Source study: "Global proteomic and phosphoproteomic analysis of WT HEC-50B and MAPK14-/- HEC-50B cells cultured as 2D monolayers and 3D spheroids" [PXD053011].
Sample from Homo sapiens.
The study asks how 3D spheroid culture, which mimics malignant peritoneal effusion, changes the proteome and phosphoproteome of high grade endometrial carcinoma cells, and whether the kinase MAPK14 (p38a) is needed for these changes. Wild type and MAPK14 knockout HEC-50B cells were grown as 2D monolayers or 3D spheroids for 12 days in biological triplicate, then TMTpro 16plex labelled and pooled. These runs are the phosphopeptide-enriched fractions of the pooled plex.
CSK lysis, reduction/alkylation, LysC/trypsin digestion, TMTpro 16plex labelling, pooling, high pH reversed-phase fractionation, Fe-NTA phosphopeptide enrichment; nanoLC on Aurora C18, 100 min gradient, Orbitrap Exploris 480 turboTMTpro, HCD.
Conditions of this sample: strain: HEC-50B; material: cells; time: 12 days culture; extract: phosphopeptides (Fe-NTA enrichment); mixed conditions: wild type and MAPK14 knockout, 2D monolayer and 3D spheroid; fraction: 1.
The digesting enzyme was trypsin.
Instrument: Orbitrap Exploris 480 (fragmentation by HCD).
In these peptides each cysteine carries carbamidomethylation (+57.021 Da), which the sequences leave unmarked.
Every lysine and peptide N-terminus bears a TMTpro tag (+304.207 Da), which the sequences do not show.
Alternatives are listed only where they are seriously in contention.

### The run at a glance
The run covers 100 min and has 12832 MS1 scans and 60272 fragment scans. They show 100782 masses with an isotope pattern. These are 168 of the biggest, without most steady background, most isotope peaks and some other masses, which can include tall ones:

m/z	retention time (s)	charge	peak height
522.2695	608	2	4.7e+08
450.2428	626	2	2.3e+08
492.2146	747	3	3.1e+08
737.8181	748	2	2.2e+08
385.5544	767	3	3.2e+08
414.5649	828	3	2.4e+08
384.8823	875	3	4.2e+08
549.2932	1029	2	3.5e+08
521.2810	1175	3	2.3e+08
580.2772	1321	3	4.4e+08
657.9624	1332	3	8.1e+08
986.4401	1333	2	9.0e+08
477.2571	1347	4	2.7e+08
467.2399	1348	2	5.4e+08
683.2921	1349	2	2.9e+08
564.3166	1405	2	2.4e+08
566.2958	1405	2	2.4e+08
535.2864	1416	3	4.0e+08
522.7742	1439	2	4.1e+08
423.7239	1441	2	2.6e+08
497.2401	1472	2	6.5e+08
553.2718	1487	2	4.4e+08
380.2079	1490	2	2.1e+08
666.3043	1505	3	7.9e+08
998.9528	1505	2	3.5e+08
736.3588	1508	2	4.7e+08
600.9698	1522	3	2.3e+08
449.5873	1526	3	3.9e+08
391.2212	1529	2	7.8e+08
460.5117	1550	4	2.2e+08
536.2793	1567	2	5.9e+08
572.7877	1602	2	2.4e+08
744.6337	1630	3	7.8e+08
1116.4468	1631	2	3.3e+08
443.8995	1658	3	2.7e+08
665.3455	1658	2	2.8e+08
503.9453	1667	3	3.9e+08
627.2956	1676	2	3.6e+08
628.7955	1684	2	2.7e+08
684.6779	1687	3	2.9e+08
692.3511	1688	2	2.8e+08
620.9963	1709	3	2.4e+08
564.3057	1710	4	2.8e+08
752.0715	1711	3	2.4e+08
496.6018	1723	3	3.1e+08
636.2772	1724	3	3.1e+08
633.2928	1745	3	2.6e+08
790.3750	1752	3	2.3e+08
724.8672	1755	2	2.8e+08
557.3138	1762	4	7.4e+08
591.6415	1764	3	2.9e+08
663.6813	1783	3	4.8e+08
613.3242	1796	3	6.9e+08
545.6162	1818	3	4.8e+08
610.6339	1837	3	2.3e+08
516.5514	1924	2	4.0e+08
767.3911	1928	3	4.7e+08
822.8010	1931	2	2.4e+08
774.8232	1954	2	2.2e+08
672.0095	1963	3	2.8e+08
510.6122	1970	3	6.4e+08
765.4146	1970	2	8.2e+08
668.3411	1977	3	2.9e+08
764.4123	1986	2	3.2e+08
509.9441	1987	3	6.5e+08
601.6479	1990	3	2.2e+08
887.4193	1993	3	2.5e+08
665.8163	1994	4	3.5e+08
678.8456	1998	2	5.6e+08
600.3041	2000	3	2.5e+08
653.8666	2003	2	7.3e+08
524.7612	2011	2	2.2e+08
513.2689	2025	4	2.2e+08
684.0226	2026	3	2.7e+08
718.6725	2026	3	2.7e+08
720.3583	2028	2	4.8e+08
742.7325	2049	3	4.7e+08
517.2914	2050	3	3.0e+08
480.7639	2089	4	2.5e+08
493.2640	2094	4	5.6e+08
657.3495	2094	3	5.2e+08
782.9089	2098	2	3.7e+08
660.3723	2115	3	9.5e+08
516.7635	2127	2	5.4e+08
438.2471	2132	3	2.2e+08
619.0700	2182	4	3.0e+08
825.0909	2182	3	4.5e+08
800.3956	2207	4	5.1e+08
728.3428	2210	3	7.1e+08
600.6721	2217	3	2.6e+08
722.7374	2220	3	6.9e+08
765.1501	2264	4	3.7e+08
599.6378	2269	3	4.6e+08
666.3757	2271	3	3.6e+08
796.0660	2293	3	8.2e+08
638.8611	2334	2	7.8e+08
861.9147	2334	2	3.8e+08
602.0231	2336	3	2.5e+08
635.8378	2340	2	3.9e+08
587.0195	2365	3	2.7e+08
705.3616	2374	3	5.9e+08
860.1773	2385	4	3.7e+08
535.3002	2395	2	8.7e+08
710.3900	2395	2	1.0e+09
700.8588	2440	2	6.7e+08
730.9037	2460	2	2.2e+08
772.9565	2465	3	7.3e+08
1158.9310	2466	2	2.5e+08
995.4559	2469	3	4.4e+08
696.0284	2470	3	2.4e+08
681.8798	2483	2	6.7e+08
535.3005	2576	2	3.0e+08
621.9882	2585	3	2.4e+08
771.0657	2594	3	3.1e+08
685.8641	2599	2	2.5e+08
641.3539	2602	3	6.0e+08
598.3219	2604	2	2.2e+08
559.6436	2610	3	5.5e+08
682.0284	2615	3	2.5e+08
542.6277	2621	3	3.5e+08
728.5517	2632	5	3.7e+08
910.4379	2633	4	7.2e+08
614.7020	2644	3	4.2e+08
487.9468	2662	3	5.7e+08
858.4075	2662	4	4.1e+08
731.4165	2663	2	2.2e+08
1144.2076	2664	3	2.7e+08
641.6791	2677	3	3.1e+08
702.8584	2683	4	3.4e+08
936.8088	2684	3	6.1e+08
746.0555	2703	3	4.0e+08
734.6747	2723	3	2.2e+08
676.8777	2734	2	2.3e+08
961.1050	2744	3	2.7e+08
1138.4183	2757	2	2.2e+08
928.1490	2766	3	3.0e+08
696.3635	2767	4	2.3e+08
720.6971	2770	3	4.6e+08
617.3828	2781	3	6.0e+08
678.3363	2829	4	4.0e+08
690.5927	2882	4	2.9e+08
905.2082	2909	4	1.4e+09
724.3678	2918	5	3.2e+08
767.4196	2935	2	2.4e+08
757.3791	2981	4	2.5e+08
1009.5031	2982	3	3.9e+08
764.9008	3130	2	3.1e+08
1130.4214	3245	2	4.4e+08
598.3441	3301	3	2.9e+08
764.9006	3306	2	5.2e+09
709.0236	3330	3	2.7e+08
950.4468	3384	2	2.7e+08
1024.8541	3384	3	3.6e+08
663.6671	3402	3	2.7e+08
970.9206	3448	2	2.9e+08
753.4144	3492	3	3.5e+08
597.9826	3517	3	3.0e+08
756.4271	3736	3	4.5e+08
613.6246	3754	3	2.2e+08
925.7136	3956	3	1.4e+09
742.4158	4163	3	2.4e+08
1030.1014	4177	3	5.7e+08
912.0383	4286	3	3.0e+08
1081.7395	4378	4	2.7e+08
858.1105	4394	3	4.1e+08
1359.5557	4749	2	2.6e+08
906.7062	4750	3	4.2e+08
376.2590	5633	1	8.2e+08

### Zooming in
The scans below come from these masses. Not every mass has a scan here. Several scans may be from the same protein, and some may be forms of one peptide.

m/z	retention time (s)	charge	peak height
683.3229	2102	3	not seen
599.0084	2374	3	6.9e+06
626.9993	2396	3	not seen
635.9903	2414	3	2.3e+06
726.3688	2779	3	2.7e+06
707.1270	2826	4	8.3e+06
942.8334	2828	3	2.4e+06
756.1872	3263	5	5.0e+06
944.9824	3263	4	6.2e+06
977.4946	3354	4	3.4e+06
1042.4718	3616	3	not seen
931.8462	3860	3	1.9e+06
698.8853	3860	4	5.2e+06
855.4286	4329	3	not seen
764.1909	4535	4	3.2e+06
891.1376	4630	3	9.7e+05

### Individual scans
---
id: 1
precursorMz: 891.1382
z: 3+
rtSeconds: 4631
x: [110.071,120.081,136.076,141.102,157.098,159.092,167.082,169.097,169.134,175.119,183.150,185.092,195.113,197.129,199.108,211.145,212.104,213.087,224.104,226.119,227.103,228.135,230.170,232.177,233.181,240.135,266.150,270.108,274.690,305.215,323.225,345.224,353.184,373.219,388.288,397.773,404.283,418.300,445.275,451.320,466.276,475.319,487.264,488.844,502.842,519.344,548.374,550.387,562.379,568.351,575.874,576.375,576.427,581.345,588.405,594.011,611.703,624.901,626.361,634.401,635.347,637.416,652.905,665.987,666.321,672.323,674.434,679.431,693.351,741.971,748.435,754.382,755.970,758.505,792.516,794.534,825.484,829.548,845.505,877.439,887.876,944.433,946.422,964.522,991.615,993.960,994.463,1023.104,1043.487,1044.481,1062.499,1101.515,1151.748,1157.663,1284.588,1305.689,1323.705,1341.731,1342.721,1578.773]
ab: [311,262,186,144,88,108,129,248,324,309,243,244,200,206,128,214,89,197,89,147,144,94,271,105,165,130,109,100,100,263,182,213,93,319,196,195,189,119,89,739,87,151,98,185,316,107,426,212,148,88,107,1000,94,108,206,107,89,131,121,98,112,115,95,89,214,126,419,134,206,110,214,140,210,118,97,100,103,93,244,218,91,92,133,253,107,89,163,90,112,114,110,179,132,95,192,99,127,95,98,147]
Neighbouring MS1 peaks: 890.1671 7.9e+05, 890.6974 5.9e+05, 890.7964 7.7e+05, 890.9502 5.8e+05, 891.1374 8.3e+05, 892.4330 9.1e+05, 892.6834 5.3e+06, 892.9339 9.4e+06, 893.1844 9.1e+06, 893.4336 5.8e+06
Candidate: GKPIFPVYPLVGSS(+79.97)S(+79.97)PTR selected as M+1
How sure: 0.30
Not ruled out: GKPIFPVYPLVGS(+79.97)SS(+79.97)PTR selected as M+1 (prob. 0.30); GKPIFPVYPLVGS(+79.97)S(+79.97)SPTR selected as M+1 (prob. 0.05)
Annotated peaks under the best match:
175.119	y(1)
373.219	y(3)
794.534	b(2)
397.773	b(2)++
502.842	b(4)++
1151.748	b(5)
576.375	b(5)++
624.901	b(6)++
674.434	b(7)++
755.970	b(8)++
1062.499	y(10)-H3PO4
120.081	imm. F
136.076	imm. Y
305.215	intact tag

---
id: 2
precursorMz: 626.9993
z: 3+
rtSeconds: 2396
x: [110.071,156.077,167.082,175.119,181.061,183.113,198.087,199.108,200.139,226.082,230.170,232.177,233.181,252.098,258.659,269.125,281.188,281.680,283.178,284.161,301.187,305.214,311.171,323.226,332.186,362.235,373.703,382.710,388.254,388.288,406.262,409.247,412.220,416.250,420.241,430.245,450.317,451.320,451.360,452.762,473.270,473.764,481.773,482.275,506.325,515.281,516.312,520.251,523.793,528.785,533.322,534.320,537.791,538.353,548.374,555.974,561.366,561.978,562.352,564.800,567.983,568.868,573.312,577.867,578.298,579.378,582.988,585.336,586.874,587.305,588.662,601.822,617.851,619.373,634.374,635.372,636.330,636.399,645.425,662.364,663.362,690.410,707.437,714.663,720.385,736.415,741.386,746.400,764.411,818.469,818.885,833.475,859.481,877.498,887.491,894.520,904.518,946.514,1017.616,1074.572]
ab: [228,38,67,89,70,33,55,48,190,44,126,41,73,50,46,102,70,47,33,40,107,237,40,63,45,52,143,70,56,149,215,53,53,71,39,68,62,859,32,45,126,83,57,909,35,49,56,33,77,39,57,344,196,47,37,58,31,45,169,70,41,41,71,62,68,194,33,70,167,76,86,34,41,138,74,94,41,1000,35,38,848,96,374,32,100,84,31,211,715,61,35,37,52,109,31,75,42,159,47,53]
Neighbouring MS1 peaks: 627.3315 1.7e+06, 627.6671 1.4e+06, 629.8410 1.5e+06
Candidate: TQETLS(+79.97)QAGQK
How sure: 0.99
Annotated peaks:
451.320	y(1)
579.378	y(2)
636.399	y(3)
707.437	y(4)
406.262	b(1)
534.320	b(2)
663.362	b(3)
764.411	b(4)
877.498	b(5)
561.366	y(2)-H2O
562.352	y(2)-NH3
281.680	y(2)-NH3++
619.373	y(3)-NH3
690.410	y(4)-NH3
818.469	y(5)-NH3
904.518	y(6)-H3PO4
452.762	y(6)-H3PO4++
516.312	b(2)-H2O
746.400	b(4)-H2O
859.481	b(5)-H2O
946.514	b(6)-H3PO4
1074.572	b(7)-H3PO4
506.325	a(2)
635.372	a(3)
736.415	a(4)
305.214	intact tag

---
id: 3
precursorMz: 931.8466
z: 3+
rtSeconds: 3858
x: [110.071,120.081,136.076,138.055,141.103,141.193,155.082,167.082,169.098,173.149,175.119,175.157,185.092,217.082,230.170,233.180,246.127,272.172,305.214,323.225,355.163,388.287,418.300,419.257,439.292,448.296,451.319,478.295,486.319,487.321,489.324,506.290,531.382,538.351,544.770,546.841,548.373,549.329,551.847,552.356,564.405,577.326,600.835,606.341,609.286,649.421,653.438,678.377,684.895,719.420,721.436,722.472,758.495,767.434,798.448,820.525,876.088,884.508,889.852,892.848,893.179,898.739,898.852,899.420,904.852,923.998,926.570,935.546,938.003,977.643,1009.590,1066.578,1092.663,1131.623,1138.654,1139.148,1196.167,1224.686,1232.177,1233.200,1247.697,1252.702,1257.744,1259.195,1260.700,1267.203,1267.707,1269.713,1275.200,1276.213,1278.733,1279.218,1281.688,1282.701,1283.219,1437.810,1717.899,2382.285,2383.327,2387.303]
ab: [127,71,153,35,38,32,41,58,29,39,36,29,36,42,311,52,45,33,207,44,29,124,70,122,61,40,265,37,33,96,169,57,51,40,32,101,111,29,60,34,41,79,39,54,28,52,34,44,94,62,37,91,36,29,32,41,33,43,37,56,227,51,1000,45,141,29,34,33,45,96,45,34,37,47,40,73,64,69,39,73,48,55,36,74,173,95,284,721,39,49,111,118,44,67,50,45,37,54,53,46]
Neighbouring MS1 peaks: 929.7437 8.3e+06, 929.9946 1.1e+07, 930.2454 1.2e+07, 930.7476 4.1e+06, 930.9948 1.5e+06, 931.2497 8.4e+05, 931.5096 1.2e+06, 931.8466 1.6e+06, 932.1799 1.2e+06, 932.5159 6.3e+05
Candidate: NSATFKS(+79.97)FEDRVGTIK selected as M+1
How sure: 0.99
Annotated peaks:
451.319	y(1)
564.405	y(2)
722.472	y(4)
977.643	y(6)
489.324	y(6)++
1092.663	y(7)
546.841	y(7)++
684.895	y(9)++
419.257	b(1)
506.290	b(2)
577.326	b(3)
678.377	b(4)
1257.744	b(6)
1437.810	y(10)-H3PO4
1138.654	y(15)-H3PO4++
1717.899	b(10)-H3PO4
478.295	a(2)
549.329	a(3)
898.852	prec-H3PO4+++
120.081	imm. F
305.214	intact tag
1139.148	y(15)-H3PO4++ 13C

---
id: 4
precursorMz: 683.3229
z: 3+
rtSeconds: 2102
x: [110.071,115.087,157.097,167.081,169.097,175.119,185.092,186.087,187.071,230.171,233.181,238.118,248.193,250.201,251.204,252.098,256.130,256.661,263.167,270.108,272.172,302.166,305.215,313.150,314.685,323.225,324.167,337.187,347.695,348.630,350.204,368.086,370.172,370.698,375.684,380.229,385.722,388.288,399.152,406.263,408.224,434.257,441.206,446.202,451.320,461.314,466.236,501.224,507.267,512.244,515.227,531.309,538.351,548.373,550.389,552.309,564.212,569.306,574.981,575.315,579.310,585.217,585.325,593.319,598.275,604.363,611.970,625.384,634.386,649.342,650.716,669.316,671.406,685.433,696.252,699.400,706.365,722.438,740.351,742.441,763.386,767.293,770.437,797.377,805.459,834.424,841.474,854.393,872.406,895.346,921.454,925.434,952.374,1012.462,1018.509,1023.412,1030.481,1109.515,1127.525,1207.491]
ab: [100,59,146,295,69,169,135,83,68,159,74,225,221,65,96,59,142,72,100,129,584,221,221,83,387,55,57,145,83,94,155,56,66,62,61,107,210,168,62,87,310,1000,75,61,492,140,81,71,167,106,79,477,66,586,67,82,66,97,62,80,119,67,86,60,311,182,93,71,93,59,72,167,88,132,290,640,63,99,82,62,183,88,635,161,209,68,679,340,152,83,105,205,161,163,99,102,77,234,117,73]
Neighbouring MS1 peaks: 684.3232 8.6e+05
Candidate: EPPAAAPSAGGAAPCS(+79.97)PR
How sure: 0.99
Annotated peaks:
175.119	y(1)
272.172	y(2)
696.252	y(5)
348.630	y(5)++
767.293	y(6)
895.346	y(8)
952.374	y(9)
1023.412	y(10)
1207.491	y(12)
434.257	b(1)
531.309	b(2)
699.400	b(4)
770.437	b(5)
841.474	b(6)
501.224	y(4)-H3PO4
598.275	y(5)-H3PO4
669.316	y(6)-H3PO4
740.351	y(7)-H3PO4
797.377	y(8)-H3PO4
854.393	y(9)-H3PO4
925.434	y(10)-H3PO4
1012.462	y(11)-H3PO4
1109.515	y(12)-H3PO4
406.263	a(1)
671.406	a(4)
742.441	a(5)
157.097	PS-CO internal
167.081	PS-H2O internal
169.097	PA internal
185.092	PS internal
186.087	AGG internal
238.118	APS-H2O internal
256.130	APS internal
313.150	PSAG internal
337.187	PPAA internal
370.172	PSAGG internal
408.224	PPAAA internal
441.206	PSAGGA internal
305.215	intact tag

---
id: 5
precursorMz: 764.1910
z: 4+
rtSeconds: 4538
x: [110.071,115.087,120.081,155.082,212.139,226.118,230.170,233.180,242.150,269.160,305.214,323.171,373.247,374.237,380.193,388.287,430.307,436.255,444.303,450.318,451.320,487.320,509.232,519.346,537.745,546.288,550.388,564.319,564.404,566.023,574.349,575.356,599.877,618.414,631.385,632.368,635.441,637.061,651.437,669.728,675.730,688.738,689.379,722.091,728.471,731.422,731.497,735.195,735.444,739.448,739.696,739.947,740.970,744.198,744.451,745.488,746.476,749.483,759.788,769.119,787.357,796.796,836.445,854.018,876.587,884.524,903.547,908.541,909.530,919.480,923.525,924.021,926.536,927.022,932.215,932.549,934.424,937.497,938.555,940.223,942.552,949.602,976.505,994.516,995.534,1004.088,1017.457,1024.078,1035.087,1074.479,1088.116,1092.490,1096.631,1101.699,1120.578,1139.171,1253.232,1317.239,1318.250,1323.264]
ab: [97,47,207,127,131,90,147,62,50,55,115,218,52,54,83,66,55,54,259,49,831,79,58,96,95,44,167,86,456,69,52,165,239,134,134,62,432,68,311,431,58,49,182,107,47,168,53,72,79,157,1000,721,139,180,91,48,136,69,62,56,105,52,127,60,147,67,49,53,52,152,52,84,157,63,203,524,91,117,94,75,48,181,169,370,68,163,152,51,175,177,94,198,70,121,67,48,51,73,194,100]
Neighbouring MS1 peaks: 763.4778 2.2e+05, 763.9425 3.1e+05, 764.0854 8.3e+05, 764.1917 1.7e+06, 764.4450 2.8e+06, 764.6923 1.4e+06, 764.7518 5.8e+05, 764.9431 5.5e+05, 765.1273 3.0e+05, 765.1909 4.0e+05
Candidate: TIVIRPPFLRPEVS(+79.97)DGQITVK
How sure: 0.99
Annotated peaks:
451.320	y(1)
550.388	y(2)
651.437	y(3)
949.602	y(6)
519.346	b(2)
618.414	b(3)
731.497	b(4)
444.303	b(5)++
749.483	b(10)++
575.356	b(12)+++
1035.087	y(16)-H3PO4++
740.970	b(10)-NH3++
854.018	b(12)-NH3++
903.547	b(13)-NH3++
1004.088	b(15)-H3PO4++
1096.631	b(17)-H3PO4++
1253.232	b(20)-H3PO4++
739.696	prec-H3PO4++++
120.081	imm. F
305.214	intact tag
739.947	prec-H3PO4++++ 13C

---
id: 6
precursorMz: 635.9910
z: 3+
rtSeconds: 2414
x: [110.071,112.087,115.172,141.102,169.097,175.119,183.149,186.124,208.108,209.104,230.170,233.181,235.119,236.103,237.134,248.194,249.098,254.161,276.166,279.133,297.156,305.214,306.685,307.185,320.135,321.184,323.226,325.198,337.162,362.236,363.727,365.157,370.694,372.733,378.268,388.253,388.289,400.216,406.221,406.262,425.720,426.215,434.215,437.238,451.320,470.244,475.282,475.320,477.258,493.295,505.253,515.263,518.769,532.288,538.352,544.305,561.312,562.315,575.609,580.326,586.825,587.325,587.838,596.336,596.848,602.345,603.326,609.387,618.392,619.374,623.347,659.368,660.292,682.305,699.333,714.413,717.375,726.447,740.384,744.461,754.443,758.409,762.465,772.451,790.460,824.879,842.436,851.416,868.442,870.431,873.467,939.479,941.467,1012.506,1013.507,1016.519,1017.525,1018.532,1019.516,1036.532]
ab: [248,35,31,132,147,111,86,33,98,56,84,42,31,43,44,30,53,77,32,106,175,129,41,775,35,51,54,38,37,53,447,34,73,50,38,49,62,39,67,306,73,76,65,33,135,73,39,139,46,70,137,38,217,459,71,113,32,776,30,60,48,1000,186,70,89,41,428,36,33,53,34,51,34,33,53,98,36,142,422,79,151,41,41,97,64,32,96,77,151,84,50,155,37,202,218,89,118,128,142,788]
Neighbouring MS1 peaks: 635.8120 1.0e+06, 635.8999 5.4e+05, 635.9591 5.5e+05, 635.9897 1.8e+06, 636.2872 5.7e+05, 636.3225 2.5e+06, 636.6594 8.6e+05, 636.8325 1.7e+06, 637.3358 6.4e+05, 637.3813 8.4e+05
Candidate: TSS(+79.97)PIPAQHAPRPY
How sure: 0.98
Annotated peaks:
279.133	y(2)
532.288	y(4)
603.326	y(5)
740.384	y(6)
370.694	y(6)++
868.442	y(7)
939.479	y(8)
470.244	y(8)++
1036.532	y(9)
518.769	y(9)++
406.262	b(1)
493.295	b(2)
660.292	b(3)
870.431	b(5)
515.263	y(4)-NH3
851.416	y(7)-NH3
426.215	y(7)-NH3++
475.282	b(2)-H2O
562.315	b(3)-H3PO4
659.368	b(4)-H3PO4
772.451	b(5)-H3PO4
378.268	a(1)
842.436	a(5)
297.156	PAQ internal
325.198	APR internal
337.162	AQH internal
434.215	PAQH internal
505.253	PAQHA internal
110.071	imm. H
112.087	imm. R-NH3
305.214	intact tag

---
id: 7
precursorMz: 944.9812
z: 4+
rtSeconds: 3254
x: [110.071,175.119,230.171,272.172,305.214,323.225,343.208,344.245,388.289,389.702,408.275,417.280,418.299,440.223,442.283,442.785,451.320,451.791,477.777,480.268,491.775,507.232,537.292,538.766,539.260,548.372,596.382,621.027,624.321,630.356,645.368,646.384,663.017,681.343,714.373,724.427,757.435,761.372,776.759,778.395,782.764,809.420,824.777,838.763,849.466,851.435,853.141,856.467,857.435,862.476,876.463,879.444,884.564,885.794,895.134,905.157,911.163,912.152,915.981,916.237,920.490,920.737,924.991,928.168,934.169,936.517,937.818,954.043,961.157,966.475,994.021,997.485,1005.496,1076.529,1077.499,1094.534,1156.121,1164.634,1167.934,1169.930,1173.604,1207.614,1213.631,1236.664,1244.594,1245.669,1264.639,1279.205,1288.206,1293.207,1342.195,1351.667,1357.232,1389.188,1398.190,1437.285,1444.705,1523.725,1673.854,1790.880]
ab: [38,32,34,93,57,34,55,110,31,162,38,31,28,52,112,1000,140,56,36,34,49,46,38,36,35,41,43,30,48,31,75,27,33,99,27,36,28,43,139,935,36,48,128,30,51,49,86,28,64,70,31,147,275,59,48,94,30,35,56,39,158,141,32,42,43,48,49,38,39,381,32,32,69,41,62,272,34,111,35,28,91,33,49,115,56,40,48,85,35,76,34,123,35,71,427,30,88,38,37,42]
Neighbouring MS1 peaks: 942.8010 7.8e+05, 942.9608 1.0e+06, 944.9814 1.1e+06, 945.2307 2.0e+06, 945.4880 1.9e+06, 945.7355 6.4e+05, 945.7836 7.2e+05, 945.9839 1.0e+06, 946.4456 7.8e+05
Candidate: LLRQS(+79.97)PPLPGREEEPGLGDSGIQSTPGSGHAPR
How sure: 0.99
Annotated peaks:
175.119	y(1)
272.172	y(2)
343.208	y(3)
480.268	y(4)
537.292	y(5)
624.321	y(6)
681.343	y(7)
778.395	y(8)
389.702	y(8)++
879.444	y(9)
440.223	y(9)++
966.475	y(10)
1094.534	y(11)
1207.614	y(12)
1264.639	y(13)
1351.667	y(14)
1523.725	y(16)
1790.880	y(19)
1244.594	y(25)++
1398.190	y(28)++
418.299	b(1)
344.245	b(3)++
408.275	b(4)++
491.775	b(5)++
645.368	b(8)++
994.021	b(14)++
663.017	b(14)+++
714.373	b(16)+++
1156.121	b(18)++
1213.631	b(19)++
809.420	b(19)+++
857.435	b(21)+++
1342.195	b(22)++
895.134	b(22)+++
937.818	b(23)+++
761.372	y(8)-NH3
1076.529	y(11)-H2O
1077.499	y(11)-NH3
538.766	y(11)-H2O++
539.260	y(11)-NH3++
1389.188	y(28)-H2O++
884.564	b(5)-H3PO4
442.785	b(5)-H3PO4++
596.382	b(8)-H3PO4++
856.467	b(12)-NH3++
1164.634	b(19)-H3PO4++
1236.664	b(21)-H3PO4++
1293.207	b(22)-H3PO4++
1357.232	b(23)-H3PO4++
920.490	prec-H3PO4++++
507.232	PGSGHA internal
110.071	imm. H
305.214	intact tag
920.737	prec-H3PO4++++ 13C

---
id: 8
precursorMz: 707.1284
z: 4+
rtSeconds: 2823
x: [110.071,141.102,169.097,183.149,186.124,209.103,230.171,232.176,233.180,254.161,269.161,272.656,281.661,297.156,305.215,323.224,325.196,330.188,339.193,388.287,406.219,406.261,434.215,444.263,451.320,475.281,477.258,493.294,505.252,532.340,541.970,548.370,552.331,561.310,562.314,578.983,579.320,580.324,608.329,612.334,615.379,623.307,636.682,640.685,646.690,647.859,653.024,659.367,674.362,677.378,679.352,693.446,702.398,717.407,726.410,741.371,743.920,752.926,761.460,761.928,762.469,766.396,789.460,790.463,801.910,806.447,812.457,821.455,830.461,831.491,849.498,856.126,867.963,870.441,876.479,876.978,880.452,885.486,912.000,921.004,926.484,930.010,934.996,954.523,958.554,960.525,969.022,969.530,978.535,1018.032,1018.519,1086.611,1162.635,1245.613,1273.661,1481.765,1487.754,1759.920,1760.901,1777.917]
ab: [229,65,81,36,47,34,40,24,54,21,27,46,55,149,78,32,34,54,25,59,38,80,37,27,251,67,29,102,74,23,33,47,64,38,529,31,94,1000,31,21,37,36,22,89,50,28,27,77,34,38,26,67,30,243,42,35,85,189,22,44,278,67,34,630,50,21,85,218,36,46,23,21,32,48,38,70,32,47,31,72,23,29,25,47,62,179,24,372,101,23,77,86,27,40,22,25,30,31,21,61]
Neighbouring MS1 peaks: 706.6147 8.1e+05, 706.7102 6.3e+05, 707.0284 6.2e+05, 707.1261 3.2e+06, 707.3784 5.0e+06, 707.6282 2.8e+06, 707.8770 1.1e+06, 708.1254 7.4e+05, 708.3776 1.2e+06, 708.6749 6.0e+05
Candidate: TSSPIPAQHAPRPYASS(+79.97)LEK
How sure: 0.90
Not ruled out: TSSPIPAQHAPRPYAS(+79.97)SLEK (prob. 0.10)
Annotated peaks under the best match:
451.320	y(1)
693.446	y(3)
1018.519	y(6)
766.396	y(10)++
801.910	y(11)++
870.441	y(12)++
623.307	y(13)+++
679.352	y(15)+++
406.261	b(1)
493.294	b(2)
580.324	b(3)
677.378	b(4)
790.463	b(5)
958.554	b(7)
1086.611	b(8)
612.334	b(9)++
647.859	b(10)++
762.469	y(4)-H3PO4
849.498	y(5)-H3PO4
717.407	y(10)-H3PO4++
752.926	y(11)-H3PO4++
821.455	y(12)-H3PO4++
885.486	y(13)-H3PO4++
921.004	y(14)-H3PO4++
969.530	y(15)-H3PO4++
475.281	b(2)-H2O
562.314	b(3)-H2O
659.367	b(4)-H2O
1018.032	b(17)-H3PO4++
552.331	a(3)
141.102	PA-CO internal
169.097	PA internal
209.103	HA internal
254.161	PR internal
297.156	PAQ internal
325.196	APR internal
434.215	PAQH internal
505.252	PAQHA internal
110.071	imm. H
305.215	intact tag

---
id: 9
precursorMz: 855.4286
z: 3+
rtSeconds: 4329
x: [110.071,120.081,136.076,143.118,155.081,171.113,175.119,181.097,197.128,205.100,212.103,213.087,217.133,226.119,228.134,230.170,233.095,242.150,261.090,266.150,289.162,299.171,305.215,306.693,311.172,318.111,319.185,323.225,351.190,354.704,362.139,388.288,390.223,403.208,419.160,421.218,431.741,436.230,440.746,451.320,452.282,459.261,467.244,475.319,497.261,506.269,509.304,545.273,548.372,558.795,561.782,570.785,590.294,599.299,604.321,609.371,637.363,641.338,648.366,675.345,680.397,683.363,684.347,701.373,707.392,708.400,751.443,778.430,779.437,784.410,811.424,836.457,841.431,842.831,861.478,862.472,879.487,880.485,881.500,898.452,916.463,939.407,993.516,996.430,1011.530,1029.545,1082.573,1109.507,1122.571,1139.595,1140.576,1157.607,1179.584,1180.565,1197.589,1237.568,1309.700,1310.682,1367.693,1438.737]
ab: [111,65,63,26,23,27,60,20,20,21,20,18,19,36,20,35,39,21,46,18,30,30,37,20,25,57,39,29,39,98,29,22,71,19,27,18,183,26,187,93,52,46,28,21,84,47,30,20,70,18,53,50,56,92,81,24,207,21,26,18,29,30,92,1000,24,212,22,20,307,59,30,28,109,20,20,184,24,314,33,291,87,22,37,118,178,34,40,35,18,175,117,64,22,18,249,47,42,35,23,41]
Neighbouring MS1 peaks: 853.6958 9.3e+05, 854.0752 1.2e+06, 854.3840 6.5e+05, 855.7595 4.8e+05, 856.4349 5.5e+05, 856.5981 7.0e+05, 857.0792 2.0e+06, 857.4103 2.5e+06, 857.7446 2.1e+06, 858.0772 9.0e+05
Candidate: no reliable match

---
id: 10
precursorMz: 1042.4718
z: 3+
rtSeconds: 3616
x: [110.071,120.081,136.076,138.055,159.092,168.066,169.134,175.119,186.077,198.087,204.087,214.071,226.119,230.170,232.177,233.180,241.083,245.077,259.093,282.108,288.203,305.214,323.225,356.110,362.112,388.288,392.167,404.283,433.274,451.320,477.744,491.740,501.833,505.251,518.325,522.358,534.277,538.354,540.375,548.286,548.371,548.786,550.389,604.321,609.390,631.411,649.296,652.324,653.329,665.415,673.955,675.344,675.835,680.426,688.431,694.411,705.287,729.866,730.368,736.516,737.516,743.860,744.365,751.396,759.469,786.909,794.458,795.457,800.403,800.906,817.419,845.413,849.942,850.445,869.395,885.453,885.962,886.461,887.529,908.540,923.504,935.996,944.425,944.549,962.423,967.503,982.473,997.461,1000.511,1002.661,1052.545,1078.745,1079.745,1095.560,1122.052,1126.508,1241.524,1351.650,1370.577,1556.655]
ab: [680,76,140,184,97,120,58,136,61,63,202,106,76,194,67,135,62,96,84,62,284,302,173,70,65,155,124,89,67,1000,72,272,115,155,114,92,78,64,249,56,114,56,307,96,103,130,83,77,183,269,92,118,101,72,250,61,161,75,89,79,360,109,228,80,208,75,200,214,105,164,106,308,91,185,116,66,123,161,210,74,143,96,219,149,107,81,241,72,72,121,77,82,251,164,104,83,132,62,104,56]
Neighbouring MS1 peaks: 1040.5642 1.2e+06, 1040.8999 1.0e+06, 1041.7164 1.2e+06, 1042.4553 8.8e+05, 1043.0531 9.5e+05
Candidate: VGGLGAQGPS(+79.97)GSSEWEDEQSEYSDIR selected as M+1
How sure: 0.35
Not ruled out: VGGLGAQGPSGS(+79.97)SEWEDEQSEYSDIR selected as M+1 (prob. 0.30); VGGLGAQGPSGSS(+79.97)EWEDEQSEYSDIR selected as M+1 (prob. 0.25)
Annotated peaks under the best match:
175.119	y(1)
288.203	y(2)
653.329	y(5)
869.395	y(7)
997.461	y(8)
1126.508	y(9)
1241.524	y(10)
1370.577	y(11)
1556.655	y(12)
404.283	b(1)
518.325	b(3)
631.411	b(4)
688.431	b(5)
759.469	b(6)
887.529	b(7)
944.549	b(8)
136.076	imm. Y
159.092	imm. W
305.214	intact tag

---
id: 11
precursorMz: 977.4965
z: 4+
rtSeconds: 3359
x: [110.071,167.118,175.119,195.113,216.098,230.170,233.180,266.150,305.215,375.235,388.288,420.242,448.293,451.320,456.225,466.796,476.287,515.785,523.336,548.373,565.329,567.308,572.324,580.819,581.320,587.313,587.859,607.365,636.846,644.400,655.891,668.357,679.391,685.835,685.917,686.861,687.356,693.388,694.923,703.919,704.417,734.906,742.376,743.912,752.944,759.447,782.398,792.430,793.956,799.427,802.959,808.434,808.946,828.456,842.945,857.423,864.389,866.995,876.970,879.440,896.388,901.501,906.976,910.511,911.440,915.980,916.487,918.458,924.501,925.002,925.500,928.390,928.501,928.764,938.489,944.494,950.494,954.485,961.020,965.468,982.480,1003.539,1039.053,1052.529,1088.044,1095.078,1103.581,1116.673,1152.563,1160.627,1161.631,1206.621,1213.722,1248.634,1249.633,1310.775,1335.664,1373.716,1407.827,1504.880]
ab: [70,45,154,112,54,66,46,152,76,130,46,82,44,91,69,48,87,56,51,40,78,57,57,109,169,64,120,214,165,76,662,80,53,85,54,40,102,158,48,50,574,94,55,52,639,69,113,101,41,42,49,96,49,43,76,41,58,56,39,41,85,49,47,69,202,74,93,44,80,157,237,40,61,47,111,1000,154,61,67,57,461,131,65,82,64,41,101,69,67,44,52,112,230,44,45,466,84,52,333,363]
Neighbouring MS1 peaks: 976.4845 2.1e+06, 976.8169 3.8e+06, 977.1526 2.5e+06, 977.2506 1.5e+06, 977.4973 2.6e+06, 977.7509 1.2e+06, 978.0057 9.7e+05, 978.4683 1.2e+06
Candidate: S(+79.97)KGS(+79.97)LEITESQSADAEPPPPPKPDLSR selected as M+1
How sure: 0.99
Annotated peaks:
175.119	y(1)
375.235	y(3)
587.313	y(5)
1116.673	y(7)
1213.722	y(8)
607.365	y(8)++
1310.775	y(9)
655.891	y(9)++
1407.827	y(10)
704.417	y(10)++
1504.880	y(11)
752.944	y(11)++
982.480	y(24)+++
685.835	b(6)++
742.376	b(7)++
857.423	b(9)++
808.946	y(12)-NH3++
515.785	b(4)-H3PO4++
572.324	b(5)-H3PO4++
636.846	b(6)-H3PO4++
693.388	b(7)-H3PO4++
743.912	b(8)-H3PO4++
808.434	b(9)-H3PO4++
915.980	b(11)-H3PO4++
1052.529	b(14)-H3PO4++
1088.044	b(15)-H3PO4++
1152.563	b(16)-H3PO4++
167.118	PP-CO internal
195.113	PP internal
216.098	SQ internal
305.215	intact tag
916.487	b(11)-H3PO4++ 13C

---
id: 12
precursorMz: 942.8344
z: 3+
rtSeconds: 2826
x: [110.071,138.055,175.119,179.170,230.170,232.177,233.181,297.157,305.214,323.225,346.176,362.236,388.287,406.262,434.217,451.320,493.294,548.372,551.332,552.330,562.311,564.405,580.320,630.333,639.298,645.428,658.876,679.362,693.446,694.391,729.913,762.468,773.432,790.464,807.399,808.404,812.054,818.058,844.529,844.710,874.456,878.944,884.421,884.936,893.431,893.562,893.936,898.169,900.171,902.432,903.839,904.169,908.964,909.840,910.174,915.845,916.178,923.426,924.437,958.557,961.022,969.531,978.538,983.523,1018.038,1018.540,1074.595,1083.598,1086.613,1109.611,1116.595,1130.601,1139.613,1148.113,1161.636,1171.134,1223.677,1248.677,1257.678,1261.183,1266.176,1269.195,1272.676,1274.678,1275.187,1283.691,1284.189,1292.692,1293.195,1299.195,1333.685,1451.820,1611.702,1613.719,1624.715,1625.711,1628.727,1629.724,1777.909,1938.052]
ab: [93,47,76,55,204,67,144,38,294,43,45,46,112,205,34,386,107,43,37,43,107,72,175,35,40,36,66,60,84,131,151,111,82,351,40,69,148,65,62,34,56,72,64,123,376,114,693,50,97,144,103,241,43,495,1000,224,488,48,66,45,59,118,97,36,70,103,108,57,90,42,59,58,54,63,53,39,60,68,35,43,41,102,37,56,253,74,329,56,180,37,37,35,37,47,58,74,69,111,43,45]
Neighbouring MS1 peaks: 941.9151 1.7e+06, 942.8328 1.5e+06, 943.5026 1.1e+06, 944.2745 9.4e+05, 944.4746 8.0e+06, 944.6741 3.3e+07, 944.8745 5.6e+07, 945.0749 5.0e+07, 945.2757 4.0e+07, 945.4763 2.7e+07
Candidate: TSSPIPAQHAPRPYASS(+79.97)LEK selected as M+1
How sure: 0.95
Annotated peaks:
451.320	y(1)
693.446	y(3)
406.262	b(1)
493.294	b(2)
790.464	b(5)
958.557	b(7)
1086.613	b(8)
1223.677	b(9)
983.523	b(16)++
762.468	y(4)-H3PO4
1083.598	y(7)-H3PO4
1938.052	y(15)-H3PO4
969.531	y(15)-H3PO4++
1161.636	y(19)-H3PO4++
562.311	b(3)-H2O
1018.038	b(17)-H3PO4++
552.330	a(3)
909.840	prec-H3PO4+++
297.157	PAQ internal
434.217	PAQH internal
110.071	imm. H
305.214	intact tag
910.174	prec-H3PO4+++ 13C
1018.540	b(17)-H3PO4++ 13C

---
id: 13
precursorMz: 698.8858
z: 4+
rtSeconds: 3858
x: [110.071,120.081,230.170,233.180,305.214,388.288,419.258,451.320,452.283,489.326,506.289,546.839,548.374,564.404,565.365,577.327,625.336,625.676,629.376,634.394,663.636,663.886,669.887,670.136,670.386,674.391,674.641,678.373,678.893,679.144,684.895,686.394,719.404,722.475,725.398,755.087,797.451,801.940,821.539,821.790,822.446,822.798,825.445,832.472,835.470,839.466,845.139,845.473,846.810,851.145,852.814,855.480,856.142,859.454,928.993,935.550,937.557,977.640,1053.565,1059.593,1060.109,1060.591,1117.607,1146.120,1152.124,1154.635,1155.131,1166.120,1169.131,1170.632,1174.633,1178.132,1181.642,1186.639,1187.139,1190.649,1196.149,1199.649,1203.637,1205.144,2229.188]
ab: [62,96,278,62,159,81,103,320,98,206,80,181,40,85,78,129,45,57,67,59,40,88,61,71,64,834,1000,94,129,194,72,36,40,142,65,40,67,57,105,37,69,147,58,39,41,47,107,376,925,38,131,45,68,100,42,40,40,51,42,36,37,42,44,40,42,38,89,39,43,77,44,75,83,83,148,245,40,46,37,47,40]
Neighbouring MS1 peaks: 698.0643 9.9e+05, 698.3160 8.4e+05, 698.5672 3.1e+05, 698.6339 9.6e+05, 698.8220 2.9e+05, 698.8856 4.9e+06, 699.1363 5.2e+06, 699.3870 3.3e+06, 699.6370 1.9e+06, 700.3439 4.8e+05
Candidate: NSATFKS(+79.97)FEDRVGTIK
How sure: 0.99
Annotated peaks:
451.320	y(1)
564.404	y(2)
722.475	y(4)
821.539	y(5)
977.640	y(6)
489.326	y(6)++
546.839	y(7)++
684.895	y(9)++
419.258	b(1)
506.289	b(2)
577.327	b(3)
678.373	b(4)
825.445	b(5)
629.376	b(6)++
719.404	y(10)-H3PO4++
935.550	y(11)-H3PO4++
663.886	b(7)-H3PO4++
801.940	b(9)-H3PO4++
859.454	b(10)-H3PO4++
797.451	a(5)
674.391	prec-H3PO4++++
120.081	imm. F
305.214	intact tag
674.641	prec-H3PO4++++ 13C

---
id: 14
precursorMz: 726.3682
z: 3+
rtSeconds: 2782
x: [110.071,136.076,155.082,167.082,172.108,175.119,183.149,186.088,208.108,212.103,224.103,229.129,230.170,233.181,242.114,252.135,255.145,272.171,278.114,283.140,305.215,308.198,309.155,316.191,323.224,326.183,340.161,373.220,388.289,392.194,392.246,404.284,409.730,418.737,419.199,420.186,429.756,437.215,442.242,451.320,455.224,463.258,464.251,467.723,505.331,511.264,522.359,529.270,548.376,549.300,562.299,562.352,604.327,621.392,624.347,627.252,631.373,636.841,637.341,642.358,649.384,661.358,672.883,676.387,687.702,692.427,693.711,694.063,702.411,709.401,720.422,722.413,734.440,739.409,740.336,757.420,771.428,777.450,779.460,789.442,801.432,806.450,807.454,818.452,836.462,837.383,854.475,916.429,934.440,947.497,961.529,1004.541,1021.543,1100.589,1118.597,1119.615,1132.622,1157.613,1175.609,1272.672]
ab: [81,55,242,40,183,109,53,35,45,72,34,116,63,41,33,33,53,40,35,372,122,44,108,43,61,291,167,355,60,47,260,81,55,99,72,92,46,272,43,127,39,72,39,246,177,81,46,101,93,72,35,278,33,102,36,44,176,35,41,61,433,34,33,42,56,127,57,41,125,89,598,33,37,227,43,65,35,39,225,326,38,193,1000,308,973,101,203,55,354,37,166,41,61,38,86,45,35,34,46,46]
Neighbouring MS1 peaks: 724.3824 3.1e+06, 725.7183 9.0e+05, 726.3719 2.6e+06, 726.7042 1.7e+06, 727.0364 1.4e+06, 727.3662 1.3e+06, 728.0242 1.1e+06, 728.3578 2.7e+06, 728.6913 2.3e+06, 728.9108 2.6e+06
Candidate: SLGSASPGPGQPPLSS(+79.97)PTR
How sure: 0.98
Annotated peaks:
175.119	y(1)
373.220	y(3)
627.252	y(5)
740.336	y(6)
837.383	y(7)
419.199	y(7)++
934.440	y(8)
467.723	y(8)++
392.246	b(1)
505.331	b(2)
562.352	b(3)
649.384	b(4)
720.422	b(5)
807.454	b(6)
961.529	b(8)
442.242	y(4)-H3PO4
529.270	y(5)-H3PO4
642.358	y(6)-H3PO4
739.409	y(7)-H3PO4
836.462	y(8)-H3PO4
916.429	y(8)-H2O
418.737	y(8)-H3PO4++
1021.543	y(10)-H3PO4
1118.597	y(11)-H3PO4
1175.609	y(12)-H3PO4
1272.672	y(13)-H3PO4
636.841	y(13)-H3PO4++
631.373	b(4)-H2O
702.411	b(5)-H2O
789.442	b(6)-H2O
621.392	a(4)
692.427	a(5)
779.460	a(6)
693.711	prec-H3PO4+++
155.082	PG internal
186.088	GQ internal
212.103	GPG internal
224.103	SPG-H2O internal
242.114	SPG internal
252.135	PGP internal
283.140	PGQ internal
308.198	PPL internal
309.155	PGPG internal
340.161	GPGQ internal
437.215	PGPGQ internal
305.215	intact tag
637.341	y(13)-H3PO4++ 13C

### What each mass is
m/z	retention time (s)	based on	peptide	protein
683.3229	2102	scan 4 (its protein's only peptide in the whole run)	EPPAAAPSAGGAAPCS(+79.97)PR	SOWAHB (rests on one peptide)
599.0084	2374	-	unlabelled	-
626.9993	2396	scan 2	TQETLS(+79.97)QAGQK	TPD52L2
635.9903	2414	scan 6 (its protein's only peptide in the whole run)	TSS(+79.97)PIPAQHAPRPY	RNF31 (rests on one peptide)
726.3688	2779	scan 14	SLGSASPGPGQPPLSS(+79.97)PTR	ZDHHC5
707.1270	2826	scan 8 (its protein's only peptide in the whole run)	TSSPIPAQHAPRPYASS(+79.97)LEK (site uncertain)	RNF31 (rests on one peptide)
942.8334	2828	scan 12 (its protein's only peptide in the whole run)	TSSPIPAQHAPRPYASS(+79.97)LEK selected as M+1	RNF31 (rests on one peptide)
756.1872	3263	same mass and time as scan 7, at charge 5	LLRQS(+79.97)PPLPGREEEPGLGDSGIQSTPGSGHAPR	ZDHHC5
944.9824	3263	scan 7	LLRQS(+79.97)PPLPGREEEPGLGDSGIQSTPGSGHAPR	ZDHHC5
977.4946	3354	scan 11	S(+79.97)KGS(+79.97)LEITESQSADAEPPPPPKPDLSR selected as M+1	ZDHHC5
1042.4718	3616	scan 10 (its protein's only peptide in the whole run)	VGGLGAQGPS(+79.97)GSSEWEDEQSEYSDIR selected as M+1 (site uncertain)	STC2 (rests on one peptide)
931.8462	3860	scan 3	NSATFKS(+79.97)FEDRVGTIK selected as M+1	TPD52L2
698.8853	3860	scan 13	NSATFKS(+79.97)FEDRVGTIK	TPD52L2
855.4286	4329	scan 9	unlabelled	-
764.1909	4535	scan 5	TIVIRPPFLRPEVS(+79.97)DGQITVK	ZDHHC5
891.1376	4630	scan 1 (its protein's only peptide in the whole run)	GKPIFPVYPLVGSS(+79.97)S(+79.97)PTR selected as M+1 (only a guess)	SOWAHB, if the peptide is right (rests on one peptide)

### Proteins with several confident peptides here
- Scans 2, 3 and 13: 2 peptides of Tumor protein D54 (TPD52L2, O43399). These scans cover residues 129-139 and 160-175 of its 206 residues.
- Scans 5, 7, 11 and 14: 4 peptides of Palmitoyltransferase ZDHHC5 (ZDHHC5, Q9C0B5). These scans cover residues 261-281, 296-322, 550-582 and 679-697 of its 715 residues.
- Scans 6, 8 and 12: 2 peptides of E3 ubiquitin-protein ligase RNF31 (RNF31, Q96EP0). These scans cover residues 435-454 of its 1072 residues.